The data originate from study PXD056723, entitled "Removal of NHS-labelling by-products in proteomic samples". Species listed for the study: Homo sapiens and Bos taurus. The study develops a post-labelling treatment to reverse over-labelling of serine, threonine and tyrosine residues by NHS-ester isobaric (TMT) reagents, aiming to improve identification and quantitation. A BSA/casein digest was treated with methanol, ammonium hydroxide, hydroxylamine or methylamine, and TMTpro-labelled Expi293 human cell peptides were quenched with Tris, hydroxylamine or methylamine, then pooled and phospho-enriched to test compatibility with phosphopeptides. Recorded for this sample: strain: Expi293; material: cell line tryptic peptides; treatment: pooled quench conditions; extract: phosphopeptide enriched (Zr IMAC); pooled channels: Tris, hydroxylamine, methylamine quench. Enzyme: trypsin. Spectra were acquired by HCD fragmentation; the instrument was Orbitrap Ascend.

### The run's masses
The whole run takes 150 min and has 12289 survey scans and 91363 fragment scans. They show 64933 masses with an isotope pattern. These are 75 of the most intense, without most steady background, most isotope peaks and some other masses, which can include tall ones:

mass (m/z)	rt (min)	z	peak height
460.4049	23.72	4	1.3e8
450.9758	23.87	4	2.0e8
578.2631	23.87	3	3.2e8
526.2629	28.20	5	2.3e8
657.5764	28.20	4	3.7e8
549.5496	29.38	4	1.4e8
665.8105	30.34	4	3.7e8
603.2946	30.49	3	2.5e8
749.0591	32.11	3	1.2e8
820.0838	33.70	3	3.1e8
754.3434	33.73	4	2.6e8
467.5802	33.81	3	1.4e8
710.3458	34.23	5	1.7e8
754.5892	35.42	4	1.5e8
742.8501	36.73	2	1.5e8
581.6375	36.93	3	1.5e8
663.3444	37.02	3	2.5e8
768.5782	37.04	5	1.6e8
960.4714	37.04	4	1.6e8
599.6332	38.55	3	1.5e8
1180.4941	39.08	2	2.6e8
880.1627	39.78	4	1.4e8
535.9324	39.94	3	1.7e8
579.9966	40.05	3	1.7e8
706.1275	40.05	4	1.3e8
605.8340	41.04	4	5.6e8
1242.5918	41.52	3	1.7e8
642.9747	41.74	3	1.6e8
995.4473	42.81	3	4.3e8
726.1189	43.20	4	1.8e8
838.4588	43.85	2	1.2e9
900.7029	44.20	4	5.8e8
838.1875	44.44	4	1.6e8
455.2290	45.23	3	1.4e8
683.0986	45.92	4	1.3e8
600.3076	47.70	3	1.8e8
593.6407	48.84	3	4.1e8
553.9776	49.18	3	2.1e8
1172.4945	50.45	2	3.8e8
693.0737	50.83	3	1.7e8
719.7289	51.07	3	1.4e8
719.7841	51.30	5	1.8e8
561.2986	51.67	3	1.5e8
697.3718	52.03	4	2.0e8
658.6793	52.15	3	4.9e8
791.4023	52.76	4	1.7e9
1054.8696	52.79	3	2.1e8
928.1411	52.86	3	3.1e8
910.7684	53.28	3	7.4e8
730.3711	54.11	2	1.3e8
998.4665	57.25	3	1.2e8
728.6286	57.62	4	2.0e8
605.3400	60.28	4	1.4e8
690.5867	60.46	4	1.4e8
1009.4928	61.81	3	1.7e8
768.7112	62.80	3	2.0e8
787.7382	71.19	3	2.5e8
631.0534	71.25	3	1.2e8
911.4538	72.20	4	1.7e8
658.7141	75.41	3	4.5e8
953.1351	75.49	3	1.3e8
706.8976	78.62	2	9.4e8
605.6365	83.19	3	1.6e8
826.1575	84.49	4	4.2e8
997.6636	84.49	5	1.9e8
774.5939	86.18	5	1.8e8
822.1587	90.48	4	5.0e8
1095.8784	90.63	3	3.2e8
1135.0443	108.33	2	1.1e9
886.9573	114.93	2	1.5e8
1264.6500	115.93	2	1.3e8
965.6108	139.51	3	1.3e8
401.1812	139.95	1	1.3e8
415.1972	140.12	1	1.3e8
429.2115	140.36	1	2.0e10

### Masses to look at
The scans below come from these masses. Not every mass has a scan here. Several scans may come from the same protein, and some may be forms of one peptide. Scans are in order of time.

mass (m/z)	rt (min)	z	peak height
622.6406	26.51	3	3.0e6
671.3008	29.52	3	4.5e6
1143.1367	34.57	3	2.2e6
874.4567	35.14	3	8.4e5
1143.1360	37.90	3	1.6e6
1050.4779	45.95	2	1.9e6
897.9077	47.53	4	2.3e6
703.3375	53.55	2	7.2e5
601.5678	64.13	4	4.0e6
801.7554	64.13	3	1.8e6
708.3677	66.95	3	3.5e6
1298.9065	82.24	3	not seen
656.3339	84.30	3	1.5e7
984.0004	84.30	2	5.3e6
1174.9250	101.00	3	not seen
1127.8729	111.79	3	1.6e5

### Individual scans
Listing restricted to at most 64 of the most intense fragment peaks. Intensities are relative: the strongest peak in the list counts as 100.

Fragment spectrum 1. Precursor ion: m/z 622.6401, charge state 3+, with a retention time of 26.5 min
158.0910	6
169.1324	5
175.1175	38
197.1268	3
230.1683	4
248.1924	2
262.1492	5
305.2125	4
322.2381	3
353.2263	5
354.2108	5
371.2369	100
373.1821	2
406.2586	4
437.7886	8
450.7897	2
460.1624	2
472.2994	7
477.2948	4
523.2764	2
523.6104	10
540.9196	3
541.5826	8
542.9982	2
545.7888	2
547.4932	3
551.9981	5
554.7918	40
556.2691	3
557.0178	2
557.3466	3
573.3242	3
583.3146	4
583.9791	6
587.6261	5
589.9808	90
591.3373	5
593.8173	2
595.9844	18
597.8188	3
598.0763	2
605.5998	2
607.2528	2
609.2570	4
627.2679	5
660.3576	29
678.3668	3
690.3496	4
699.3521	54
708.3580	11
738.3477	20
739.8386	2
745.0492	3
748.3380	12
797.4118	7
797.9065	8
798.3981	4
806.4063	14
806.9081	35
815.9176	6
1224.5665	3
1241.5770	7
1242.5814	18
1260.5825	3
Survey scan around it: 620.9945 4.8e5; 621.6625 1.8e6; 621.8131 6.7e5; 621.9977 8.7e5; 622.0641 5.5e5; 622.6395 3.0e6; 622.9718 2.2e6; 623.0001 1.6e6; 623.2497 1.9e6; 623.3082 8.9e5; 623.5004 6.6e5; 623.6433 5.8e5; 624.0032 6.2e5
Proposed peptides:
1. [TMTpro]-TANS[Phospho]PGSGARPDPVR (leaning)
2. [TMTpro]-TANSPGS[Phospho]GARPDPVR (doubtful)
These differ only in where the modification sits.
From: Probable ATP-dependent RNA helicase DDX10 (DDX10, Q13206)
Matched peaks under the best match:
158.0910: y1-NH3
169.1324: int(PV-CO)
175.1175: y1
197.1268: int(PV)
305.2125: intact tag
353.2263: y3-H2O
354.2108: y3-NH3
371.2369: y3
406.2586: b1
477.2948: b2
545.7888: y11-H2O^2
554.7918: y11^2
573.3242: b3-H2O
583.3146: y5
589.9808: prec-H3PO4^3
591.3373: b3
660.3576: b4-H3PO4
699.3521: b12-H3PO4^2
748.3380: b12^2
797.4118: b14-H3PO4^2
797.9065: b14-H3PO4^2 iso1

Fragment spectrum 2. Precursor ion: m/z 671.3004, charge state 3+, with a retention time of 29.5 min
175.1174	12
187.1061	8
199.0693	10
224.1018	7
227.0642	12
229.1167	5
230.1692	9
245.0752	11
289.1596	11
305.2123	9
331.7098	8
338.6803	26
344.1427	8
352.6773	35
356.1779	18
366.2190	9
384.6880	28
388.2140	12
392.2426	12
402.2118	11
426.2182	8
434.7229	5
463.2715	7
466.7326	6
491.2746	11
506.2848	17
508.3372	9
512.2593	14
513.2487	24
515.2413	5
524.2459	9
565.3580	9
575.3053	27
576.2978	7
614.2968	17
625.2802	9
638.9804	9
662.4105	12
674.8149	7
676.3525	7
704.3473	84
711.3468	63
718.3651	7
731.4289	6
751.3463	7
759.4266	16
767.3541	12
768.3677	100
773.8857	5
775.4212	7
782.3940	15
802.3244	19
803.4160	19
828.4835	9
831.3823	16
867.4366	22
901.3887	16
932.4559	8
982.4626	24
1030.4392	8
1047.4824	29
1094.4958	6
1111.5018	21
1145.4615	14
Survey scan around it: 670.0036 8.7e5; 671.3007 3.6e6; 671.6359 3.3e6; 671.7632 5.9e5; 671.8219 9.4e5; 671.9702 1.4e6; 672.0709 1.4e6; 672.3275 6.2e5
Proposed peptides:
1. [TMTpro]-SNS[Phospho]EVEDVGPTSHNR (confident)
From: Probable ATP-dependent RNA helicase DDX10 (DDX10, Q13206)
Matched peaks:
175.1174: y1
227.0642: int(ED-H2O)
229.1167: int(EV)
245.0752: int(ED)
289.1596: y2
305.2123: intact tag
344.1427: int(VED)
356.1779: y6^2
384.6880: y7^2
392.2426: b1
426.2182: y3
506.2848: b2
513.2487: y4
575.3053: b3-H3PO4
614.2968: y5
704.3473: b4-H3PO4
711.3468: y6
751.3463: y7-NH3
768.3677: y7
802.3244: b4
803.4160: b5-H3PO4
867.4366: y8
901.3887: b5
932.4559: b6-H3PO4
982.4626: y9
1030.4392: b6
1047.4824: b7-H3PO4
1111.5018: y10
1145.4615: b7

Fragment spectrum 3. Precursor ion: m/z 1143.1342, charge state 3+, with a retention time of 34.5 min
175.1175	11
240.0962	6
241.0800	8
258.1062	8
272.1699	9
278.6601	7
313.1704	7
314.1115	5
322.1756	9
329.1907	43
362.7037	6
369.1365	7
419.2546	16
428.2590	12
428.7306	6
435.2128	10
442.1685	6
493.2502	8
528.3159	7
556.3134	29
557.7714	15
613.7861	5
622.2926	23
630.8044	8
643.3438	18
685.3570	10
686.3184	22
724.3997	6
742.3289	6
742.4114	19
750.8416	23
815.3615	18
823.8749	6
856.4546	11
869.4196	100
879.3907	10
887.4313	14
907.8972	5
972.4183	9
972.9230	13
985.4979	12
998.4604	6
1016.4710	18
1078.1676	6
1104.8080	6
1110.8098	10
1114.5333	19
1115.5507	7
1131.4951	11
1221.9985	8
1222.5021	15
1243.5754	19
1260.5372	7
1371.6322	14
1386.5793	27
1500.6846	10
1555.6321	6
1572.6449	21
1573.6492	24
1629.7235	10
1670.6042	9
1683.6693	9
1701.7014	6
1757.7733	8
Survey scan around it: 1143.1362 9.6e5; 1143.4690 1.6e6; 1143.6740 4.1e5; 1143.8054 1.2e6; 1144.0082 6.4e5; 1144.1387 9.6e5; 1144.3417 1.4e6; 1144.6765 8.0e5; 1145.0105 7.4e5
Proposed peptides: unassigned

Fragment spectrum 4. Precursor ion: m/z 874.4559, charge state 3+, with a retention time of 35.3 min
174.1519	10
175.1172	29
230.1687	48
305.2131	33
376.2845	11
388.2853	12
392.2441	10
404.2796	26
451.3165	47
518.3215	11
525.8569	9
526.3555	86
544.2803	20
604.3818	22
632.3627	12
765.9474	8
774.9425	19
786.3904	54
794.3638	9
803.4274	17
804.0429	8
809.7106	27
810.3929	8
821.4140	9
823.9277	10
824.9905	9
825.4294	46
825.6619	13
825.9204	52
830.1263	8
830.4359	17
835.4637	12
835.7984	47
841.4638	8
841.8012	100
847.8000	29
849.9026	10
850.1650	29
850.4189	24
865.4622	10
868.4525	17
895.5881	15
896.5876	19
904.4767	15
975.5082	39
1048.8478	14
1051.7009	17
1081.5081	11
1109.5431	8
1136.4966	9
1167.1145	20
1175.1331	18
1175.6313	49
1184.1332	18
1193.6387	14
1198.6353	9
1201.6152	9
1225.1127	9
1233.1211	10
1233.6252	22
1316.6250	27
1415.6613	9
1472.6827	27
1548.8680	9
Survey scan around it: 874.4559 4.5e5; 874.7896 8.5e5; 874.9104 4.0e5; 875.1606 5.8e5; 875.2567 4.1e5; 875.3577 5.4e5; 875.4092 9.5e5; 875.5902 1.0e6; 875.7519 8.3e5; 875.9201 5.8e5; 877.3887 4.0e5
Proposed peptides:
1. [TMTpro]-VNNGNTAPEDSS[Phospho]PAK[TMTpro]K[TMTpro] (fairly confident)
2. [TMTpro]-VNNGNTAPEDS[Phospho]SPAK[TMTpro]K[TMTpro] (doubtful)
These differ only in where the modification sits.
From: Poly [ADP-ribose] polymerase 2 (PARP2, Q9UGN5)
Matched peaks under the best match:
305.2131: intact tag
376.2845: a1
404.2796: b1
451.3165: y1
518.3215: b2
526.3555: y4^2
604.3818: y6-H3PO4^2
632.3627: b3
774.9425: y9-H3PO4^2
803.4274: b5
823.9277: y9^2
841.8012: prec-H3PO4^3
868.4525: prec-H2O^3
904.4767: b6
975.5082: b7
1051.7009: y4
1109.5431: y15^2
1316.6250: b10
1472.6827: b12-H3PO4
1548.8680: y9-H3PO4

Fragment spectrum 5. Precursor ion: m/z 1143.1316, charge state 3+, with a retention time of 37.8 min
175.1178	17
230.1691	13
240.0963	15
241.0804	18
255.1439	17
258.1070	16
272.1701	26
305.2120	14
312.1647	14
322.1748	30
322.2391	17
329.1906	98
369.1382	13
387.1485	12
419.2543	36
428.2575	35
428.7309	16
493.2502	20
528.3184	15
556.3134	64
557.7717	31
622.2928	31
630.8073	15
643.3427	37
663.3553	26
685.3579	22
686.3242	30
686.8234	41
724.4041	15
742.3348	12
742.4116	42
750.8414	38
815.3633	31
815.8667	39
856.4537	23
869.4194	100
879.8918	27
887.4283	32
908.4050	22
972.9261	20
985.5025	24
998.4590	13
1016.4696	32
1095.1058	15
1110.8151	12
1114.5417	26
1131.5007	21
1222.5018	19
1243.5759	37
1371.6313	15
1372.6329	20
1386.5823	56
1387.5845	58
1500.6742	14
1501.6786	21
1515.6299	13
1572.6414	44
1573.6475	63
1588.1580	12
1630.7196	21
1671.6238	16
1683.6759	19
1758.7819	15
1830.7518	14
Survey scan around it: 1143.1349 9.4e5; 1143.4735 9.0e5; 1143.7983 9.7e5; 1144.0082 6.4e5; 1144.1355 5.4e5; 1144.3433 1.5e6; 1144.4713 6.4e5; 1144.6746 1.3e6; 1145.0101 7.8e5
Proposed peptides: no reliable match

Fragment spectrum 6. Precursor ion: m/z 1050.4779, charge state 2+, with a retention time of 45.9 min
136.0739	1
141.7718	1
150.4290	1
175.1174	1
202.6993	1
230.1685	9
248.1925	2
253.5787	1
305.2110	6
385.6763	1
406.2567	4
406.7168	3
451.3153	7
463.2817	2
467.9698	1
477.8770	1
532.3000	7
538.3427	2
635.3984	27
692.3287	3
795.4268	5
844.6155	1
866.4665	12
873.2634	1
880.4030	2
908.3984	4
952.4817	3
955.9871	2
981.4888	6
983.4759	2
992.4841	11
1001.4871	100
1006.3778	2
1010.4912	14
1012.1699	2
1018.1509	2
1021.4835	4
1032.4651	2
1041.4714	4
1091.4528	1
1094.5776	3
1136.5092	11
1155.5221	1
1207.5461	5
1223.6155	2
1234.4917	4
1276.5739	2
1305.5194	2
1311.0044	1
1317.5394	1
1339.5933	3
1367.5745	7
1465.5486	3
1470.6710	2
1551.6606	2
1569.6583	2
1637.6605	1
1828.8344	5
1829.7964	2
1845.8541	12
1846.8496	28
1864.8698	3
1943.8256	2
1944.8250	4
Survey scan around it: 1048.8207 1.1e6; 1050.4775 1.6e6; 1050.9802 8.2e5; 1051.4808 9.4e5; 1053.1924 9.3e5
Proposed peptides:
1. [TMTpro]-TGS[Phospho]C[Carbamidomethyl]SELDAC[Carbamidomethyl]PSK[TMTpro] (confident)
From: Isoform 2 of Kinesin-like protein KIF13A (KIF13A, Q9H1H9-2) (or a close relative)
Matched peaks:
305.2110: intact tag
406.2567: b1
451.3153: y1
463.2817: b2
532.3000: b3-H3PO4
538.3427: y2
635.3984: y3
692.3287: b4-H3PO4
795.4268: y4
866.4665: y5
908.3984: b6-H3PO4
981.4888: y6
1001.4871: prec-H3PO4^2
1006.3778: b6
1021.4835: b7-H3PO4
1041.4714: prec-H2O^2
1094.5776: y7
1136.5092: b8-H3PO4
1207.5461: b9-H3PO4
1223.6155: y8
1234.4917: b8
1305.5194: b9
1367.5745: b10-H3PO4
1465.5486: b10
1470.6710: y10
1551.6606: b12-H3PO4
1637.6605: y11

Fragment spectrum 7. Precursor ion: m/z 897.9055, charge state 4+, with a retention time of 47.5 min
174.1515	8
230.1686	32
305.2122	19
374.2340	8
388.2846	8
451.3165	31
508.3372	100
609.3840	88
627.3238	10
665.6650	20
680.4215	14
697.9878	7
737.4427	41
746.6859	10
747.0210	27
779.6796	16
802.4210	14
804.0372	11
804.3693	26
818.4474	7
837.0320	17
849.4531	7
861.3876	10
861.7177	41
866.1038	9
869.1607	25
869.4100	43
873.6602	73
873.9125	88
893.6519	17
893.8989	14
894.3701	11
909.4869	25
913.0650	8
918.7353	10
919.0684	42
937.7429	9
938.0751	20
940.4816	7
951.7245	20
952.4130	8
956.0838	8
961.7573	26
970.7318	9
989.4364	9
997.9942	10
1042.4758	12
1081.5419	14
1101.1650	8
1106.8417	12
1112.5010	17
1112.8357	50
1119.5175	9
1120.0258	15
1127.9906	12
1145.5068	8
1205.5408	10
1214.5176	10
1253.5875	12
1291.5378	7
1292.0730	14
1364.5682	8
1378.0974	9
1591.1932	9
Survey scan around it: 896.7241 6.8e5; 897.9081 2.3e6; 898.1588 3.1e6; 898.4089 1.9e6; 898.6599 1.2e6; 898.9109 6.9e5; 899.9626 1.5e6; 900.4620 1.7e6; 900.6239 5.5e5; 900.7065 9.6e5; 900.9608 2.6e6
Proposed peptides:
1. [TMTpro]-S[Phospho]ALEDK[TMTpro]ERDEDDEDGDGDGDGATGK[TMTpro] (fairly confident)
From: Methionine aminopeptidase 2 (METAP2, P50579)
Matched peaks:
305.2122: intact tag
451.3165: y1
508.3372: y2
609.3840: y3
680.4215: y4
697.9878: b12^3
737.4427: y5
802.4210: b5-H3PO4
893.6519: prec-NH3^4
893.8989: prec-NH3^4 iso1
909.4869: y7
1081.5419: y9
1119.5175: b14-H3PO4^2
1120.0258: b14-H3PO4^2 iso1
1205.5408: b16-H3PO4^2
1253.5875: y11

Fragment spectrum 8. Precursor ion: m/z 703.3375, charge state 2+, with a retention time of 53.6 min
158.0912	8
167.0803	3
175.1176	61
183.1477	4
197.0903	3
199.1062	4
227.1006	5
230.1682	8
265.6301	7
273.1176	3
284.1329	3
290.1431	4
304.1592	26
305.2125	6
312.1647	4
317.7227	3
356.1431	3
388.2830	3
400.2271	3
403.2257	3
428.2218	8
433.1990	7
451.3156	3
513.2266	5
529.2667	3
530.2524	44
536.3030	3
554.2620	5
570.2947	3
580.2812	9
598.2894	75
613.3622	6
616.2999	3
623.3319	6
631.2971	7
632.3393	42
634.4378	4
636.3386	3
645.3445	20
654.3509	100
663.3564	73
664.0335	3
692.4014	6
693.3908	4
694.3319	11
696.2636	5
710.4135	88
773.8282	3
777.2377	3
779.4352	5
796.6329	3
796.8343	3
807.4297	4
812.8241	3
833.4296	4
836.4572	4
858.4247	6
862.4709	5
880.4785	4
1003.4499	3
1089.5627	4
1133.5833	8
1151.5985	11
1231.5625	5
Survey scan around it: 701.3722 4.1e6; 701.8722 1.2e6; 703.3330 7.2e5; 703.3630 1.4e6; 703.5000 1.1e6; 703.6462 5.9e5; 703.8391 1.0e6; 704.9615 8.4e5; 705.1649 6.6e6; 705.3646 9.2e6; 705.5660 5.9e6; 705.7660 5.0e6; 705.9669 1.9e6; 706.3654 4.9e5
Proposed peptides: no confident match

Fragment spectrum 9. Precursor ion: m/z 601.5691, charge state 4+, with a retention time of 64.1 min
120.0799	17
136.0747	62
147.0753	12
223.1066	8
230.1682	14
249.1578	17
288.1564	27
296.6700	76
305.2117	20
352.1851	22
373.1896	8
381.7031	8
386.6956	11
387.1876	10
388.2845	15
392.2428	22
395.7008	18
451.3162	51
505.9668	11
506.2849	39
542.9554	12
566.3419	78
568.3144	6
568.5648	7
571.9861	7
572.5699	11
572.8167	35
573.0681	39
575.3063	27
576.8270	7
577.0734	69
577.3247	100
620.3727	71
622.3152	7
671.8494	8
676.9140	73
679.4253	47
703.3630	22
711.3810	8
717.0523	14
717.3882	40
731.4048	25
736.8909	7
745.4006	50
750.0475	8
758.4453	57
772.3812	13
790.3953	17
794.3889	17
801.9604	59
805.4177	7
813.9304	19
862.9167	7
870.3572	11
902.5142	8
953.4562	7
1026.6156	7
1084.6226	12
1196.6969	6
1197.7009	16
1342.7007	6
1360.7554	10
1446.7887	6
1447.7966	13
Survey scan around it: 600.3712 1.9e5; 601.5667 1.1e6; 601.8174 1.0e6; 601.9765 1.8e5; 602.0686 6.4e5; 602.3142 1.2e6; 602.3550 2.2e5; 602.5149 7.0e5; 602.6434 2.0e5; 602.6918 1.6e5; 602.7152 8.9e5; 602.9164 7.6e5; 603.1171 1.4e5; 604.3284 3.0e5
Proposed peptides:
1. [TMTpro]-SNS[Phospho]QSYIGRPIHLDK[TMTpro] (confident)
From: Serine/threonine-protein kinase D1 (PRKD1, Q15139)
Matched peaks:
136.0747: imm(Y)
305.2117: intact tag
392.2428: b1
451.3162: y1
505.9668: y10^3
506.2849: b2
566.3419: y2
575.3063: b3-H3PO4
577.0734: prec-H3PO4^4
577.3247: prec-H3PO4^4 iso1
620.3727: y8^2
676.9140: y9^2
679.4253: y3
703.3630: b4-H3PO4
745.4006: b11-H3PO4^2
758.4453: y10^2
790.3953: b5-H3PO4
794.3889: b11^2
801.9604: y11^2
813.9304: b12-H3PO4^2
862.9167: b12^2
870.3572: b5-H2O
953.4562: b6-H3PO4
1026.6156: y6

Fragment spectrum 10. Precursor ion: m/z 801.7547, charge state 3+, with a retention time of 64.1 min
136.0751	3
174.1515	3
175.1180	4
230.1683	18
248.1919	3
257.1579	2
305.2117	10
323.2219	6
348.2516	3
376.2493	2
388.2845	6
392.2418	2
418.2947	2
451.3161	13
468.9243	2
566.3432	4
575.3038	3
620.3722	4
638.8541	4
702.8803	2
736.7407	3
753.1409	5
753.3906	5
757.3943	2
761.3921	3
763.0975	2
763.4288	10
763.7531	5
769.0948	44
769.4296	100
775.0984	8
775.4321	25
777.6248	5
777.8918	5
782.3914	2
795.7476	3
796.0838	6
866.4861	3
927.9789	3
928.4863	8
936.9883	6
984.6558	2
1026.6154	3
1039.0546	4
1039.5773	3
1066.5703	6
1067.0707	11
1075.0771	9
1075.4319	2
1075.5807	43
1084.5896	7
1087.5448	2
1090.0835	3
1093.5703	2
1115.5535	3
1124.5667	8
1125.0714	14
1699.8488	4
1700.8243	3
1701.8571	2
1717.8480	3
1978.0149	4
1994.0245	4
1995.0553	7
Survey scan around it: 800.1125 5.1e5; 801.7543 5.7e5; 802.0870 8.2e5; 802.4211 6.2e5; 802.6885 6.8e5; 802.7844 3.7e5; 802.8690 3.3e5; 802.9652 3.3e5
Same neutral mass as scan 9, at another charge and at about the same time. Shared peaks include that scan's b1, y1, y2, y6 and y8^2.
Proposed peptides:
1. [TMTpro]-SNS[Phospho]QSYIGRPIHLDK[TMTpro] (tentative)
2. [TMTpro]-SNSQS[Phospho]YIGRPIHLDK[TMTpro] (doubtful)
3. [TMTpro]-SNSQSY[Phospho]IGRPIHLDK[TMTpro] (doubtful)
These differ only in where the modification sits.
From: Serine/threonine-protein kinase D1 (PRKD1, Q15139)
Matched peaks under the best match:
136.0751: imm(Y)
305.2117: intact tag
392.2418: b1
451.3161: y1
566.3432: y2
575.3038: b3-H3PO4
620.3722: y8^2
769.0948: prec-H3PO4^3
769.4296: prec-H3PO4^3 iso1
795.7476: prec-H2O^3
796.0838: prec-NH3^3
927.9789: b14-H3PO4^2
1026.6154: y6

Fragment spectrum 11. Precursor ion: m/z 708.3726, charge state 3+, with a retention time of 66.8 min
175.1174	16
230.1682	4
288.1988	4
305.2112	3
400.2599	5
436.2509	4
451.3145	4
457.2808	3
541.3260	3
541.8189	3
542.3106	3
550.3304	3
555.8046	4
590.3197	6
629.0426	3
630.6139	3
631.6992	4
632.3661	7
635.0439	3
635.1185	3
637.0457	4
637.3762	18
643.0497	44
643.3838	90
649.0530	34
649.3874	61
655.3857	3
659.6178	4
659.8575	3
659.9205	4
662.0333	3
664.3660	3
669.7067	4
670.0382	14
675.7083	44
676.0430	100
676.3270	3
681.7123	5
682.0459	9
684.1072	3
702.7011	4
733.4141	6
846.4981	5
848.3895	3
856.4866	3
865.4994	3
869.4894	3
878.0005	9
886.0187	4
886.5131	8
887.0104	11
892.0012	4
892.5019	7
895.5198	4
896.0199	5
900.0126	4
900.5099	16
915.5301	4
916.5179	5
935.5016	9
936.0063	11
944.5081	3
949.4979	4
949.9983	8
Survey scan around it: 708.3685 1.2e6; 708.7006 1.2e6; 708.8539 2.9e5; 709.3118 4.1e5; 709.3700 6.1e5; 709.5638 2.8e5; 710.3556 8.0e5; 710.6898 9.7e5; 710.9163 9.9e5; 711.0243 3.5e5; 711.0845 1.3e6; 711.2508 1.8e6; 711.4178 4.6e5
Proposed peptides:
1. [TMTpro]-RRLS[Phospho]NVS[Phospho]LTGVSTIR (confident)
From: Serine/threonine-protein kinase D1 (PRKD1, Q15139)
Matched peaks:
175.1174: y1
288.1988: y2
305.2112: intact tag
400.2599: b4-H3PO4^2
457.2808: b5-H3PO4^2
555.8046: b6^2
590.3197: b7-H3PO4^2
632.3661: y6
675.7083: prec-H3PO4^3
676.0430: prec-H3PO4^3 iso1
733.4141: y7
846.4981: y8

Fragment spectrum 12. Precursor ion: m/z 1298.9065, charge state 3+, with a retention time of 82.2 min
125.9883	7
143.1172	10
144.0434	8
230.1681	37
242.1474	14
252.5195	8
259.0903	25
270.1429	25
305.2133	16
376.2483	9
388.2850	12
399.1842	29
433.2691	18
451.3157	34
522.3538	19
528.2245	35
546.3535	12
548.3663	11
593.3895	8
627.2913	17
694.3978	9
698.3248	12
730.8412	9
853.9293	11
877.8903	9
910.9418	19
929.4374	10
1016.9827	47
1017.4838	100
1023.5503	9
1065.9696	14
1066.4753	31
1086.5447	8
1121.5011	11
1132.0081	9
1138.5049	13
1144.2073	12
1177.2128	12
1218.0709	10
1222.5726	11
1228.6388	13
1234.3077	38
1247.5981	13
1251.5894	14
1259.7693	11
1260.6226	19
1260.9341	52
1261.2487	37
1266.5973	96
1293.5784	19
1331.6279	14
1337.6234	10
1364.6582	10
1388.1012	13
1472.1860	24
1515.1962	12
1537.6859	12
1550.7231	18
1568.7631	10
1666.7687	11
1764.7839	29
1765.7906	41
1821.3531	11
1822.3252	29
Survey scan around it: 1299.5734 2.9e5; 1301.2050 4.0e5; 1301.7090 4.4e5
Proposed peptides:
1. [Acetyl]-AGVEEVAASGSHLNGDLDPDDREEGAAS[Phospho]TAEEAAK[TMTpro] (fairly confident)
From: Methionine aminopeptidase 2 (METAP2, P50579)
Matched peaks:
242.1474: a3
270.1429: b3
305.2133: intact tag
399.1842: b4
451.3157: y1
522.3538: y2
528.2245: b5
593.3895: y3
627.2913: b6
698.3248: b7
910.9418: y15-H3PO4^2
1016.9827: y17-H3PO4^2
1017.4838: y17-H3PO4^2 iso1
1023.5503: y7
1065.9696: y17^2
1066.4753: y17^2 iso1
1764.7839: b18
1765.7906: b18 iso1

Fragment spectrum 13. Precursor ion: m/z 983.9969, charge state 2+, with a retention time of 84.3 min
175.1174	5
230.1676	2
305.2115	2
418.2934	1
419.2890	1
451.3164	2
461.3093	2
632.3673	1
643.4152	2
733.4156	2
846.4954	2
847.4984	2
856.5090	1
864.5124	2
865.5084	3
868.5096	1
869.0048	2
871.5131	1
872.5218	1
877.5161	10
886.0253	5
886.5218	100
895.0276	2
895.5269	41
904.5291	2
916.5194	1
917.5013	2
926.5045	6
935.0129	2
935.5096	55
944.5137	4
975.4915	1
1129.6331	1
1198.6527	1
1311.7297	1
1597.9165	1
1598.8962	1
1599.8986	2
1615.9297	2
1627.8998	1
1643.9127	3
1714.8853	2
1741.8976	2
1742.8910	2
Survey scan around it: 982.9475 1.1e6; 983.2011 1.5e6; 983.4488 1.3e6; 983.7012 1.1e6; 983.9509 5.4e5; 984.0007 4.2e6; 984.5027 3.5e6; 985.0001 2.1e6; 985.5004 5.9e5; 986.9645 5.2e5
Against scan 11, this peptide measures about 156.12 Da lighter. The peaks in common include scan 11's y1, y6, y7 and y8.
Proposed peptides:
1. [TMTpro]-RLS[Phospho]NVS[Phospho]LTGVSTIR (fairly confident)
From: Serine/threonine-protein kinase D1 (PRKD1, Q15139)
Matched peaks:
175.1174: y1
305.2115: intact tag
461.3093: b1
632.3673: y6
643.4152: b3-H3PO4
733.4156: y7
846.4954: y8
935.0129: prec-H3PO4^2
975.4915: prec-NH3^2

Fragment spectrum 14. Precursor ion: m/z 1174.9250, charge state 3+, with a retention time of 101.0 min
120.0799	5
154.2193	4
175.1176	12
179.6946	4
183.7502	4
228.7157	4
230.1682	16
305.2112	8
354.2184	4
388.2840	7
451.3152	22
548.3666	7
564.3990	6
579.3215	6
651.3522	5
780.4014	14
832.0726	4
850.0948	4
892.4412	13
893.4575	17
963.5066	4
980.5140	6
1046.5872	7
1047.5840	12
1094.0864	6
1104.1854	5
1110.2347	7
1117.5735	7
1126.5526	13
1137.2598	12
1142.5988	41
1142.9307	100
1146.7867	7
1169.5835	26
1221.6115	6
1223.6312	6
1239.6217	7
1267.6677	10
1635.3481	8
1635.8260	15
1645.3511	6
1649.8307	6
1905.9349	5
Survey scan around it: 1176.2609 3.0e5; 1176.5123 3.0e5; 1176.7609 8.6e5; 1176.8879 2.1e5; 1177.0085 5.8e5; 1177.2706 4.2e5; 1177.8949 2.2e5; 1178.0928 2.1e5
Proposed peptides:
1. [TMTpro]-TSSAELSTSAPDEPLLQK[TMTpro]S[Phospho]PSESFIGR (leaning)
From: Serine/threonine-protein kinase D1 (PRKD1, Q15139), if the peptide is right
Matched peaks:
120.0799: imm(F)
175.1176: y1
305.2112: intact tag
579.3215: y5
651.3522: b4
780.4014: b5
892.4412: y8
963.5066: y14-NH3^2
980.5140: b7
1142.5988: y17^2
1169.5835: y18-NH3^2
1221.6115: y19^2
1239.6217: b10

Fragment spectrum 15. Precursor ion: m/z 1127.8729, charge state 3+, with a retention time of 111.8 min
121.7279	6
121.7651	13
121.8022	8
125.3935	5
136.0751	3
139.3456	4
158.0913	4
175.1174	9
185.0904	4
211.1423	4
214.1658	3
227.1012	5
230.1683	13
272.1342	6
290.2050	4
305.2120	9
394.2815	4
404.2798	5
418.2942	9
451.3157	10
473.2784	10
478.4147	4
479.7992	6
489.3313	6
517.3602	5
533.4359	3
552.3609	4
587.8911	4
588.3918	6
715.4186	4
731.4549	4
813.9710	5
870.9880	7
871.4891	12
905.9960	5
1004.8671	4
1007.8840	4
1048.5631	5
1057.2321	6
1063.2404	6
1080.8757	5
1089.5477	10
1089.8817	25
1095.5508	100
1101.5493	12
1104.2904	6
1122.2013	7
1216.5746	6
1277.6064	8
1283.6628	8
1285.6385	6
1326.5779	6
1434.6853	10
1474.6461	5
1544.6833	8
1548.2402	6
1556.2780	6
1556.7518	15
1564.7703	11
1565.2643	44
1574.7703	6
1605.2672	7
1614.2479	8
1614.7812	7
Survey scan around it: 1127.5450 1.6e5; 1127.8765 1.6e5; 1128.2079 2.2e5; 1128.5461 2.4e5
Proposed peptides:
1. [TMTpro]-IALEARPLLSQEDS[Phospho]EEEENELEAINR (fairly confident)
From: Isoform 2 of Kinesin-like protein KIF13A (KIF13A, Q9H1H9-2) (or a close relative)
Matched peaks:
158.0913: y1-NH3
175.1174: y1
272.1342: y2-NH3
305.2120: intact tag
418.2942: b1
473.2784: y4
479.7992: b6^2
489.3313: b2
731.4549: b4
870.9880: b13^2
871.4891: b13^2 iso1
1122.2013: prec-NH3^3
1216.5746: y10
1474.6461: y12

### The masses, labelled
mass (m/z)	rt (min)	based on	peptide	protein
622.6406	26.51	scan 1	[TMTpro]-TANS[Phospho]PGSGARPDPVR (site uncertain)	DDX10
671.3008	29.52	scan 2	[TMTpro]-SNS[Phospho]EVEDVGPTSHNR	DDX10
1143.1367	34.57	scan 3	unassigned	-
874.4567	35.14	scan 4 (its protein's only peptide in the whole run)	[TMTpro]-VNNGNTAPEDSS[Phospho]PAK[TMTpro]K[TMTpro] (site uncertain)	PARP2 (rests on one peptide)
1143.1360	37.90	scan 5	unassigned	-
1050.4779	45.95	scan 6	[TMTpro]-TGS[Phospho]C[Carbamidomethyl]SELDAC[Carbamidomethyl]PSK[TMTpro]	KIF13A (or a close relative)
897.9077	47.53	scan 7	[TMTpro]-S[Phospho]ALEDK[TMTpro]ERDEDDEDGDGDGDGATGK[TMTpro]	METAP2
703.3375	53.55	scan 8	unassigned	-
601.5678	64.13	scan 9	[TMTpro]-SNS[Phospho]QSYIGRPIHLDK[TMTpro]	PRKD1
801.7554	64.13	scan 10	[TMTpro]-SNS[Phospho]QSYIGRPIHLDK[TMTpro] (site uncertain)	PRKD1
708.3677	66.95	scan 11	[TMTpro]-RRLS[Phospho]NVS[Phospho]LTGVSTIR	PRKD1
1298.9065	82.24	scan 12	[Acetyl]-AGVEEVAASGSHLNGDLDPDDREEGAAS[Phospho]TAEEAAK[TMTpro]	METAP2
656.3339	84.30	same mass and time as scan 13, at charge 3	[TMTpro]-RLS[Phospho]NVS[Phospho]LTGVSTIR	PRKD1
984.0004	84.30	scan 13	[TMTpro]-RLS[Phospho]NVS[Phospho]LTGVSTIR	PRKD1
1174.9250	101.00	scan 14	[TMTpro]-TSSAELSTSAPDEPLLQK[TMTpro]S[Phospho]PSESFIGR (uncertain)	PRKD1, if the peptide is right
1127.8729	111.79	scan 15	[TMTpro]-IALEARPLLSQEDS[Phospho]EEEENELEAINR	KIF13A (or a close relative)

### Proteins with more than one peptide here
- Scans 1 and 2: 2 peptides of Probable ATP-dependent RNA helicase DDX10 (DDX10, Q13206). These scans cover residues 4-18 and 829-843 of its 875 residues.
- Scans 6 and 15: 2 peptides of Isoform 2 of Kinesin-like protein KIF13A (KIF13A, Q9H1H9-2). These scans cover residues 1481-1506 and 1661-1673 of its 1770 residues. Each could also come from a close relative.
- Scans 7 and 12: 2 peptides of Methionine aminopeptidase 2 (METAP2, P50579). These scans cover residues 2-36 and 74-98 of its 478 residues.
- Scans 9, 10, 11 and 13: 3 peptides of Serine/threonine-protein kinase D1 (PRKD1, Q15139). These scans cover residues 202-216 and 247-261 of its 912 residues. Scan 14 may belong here too.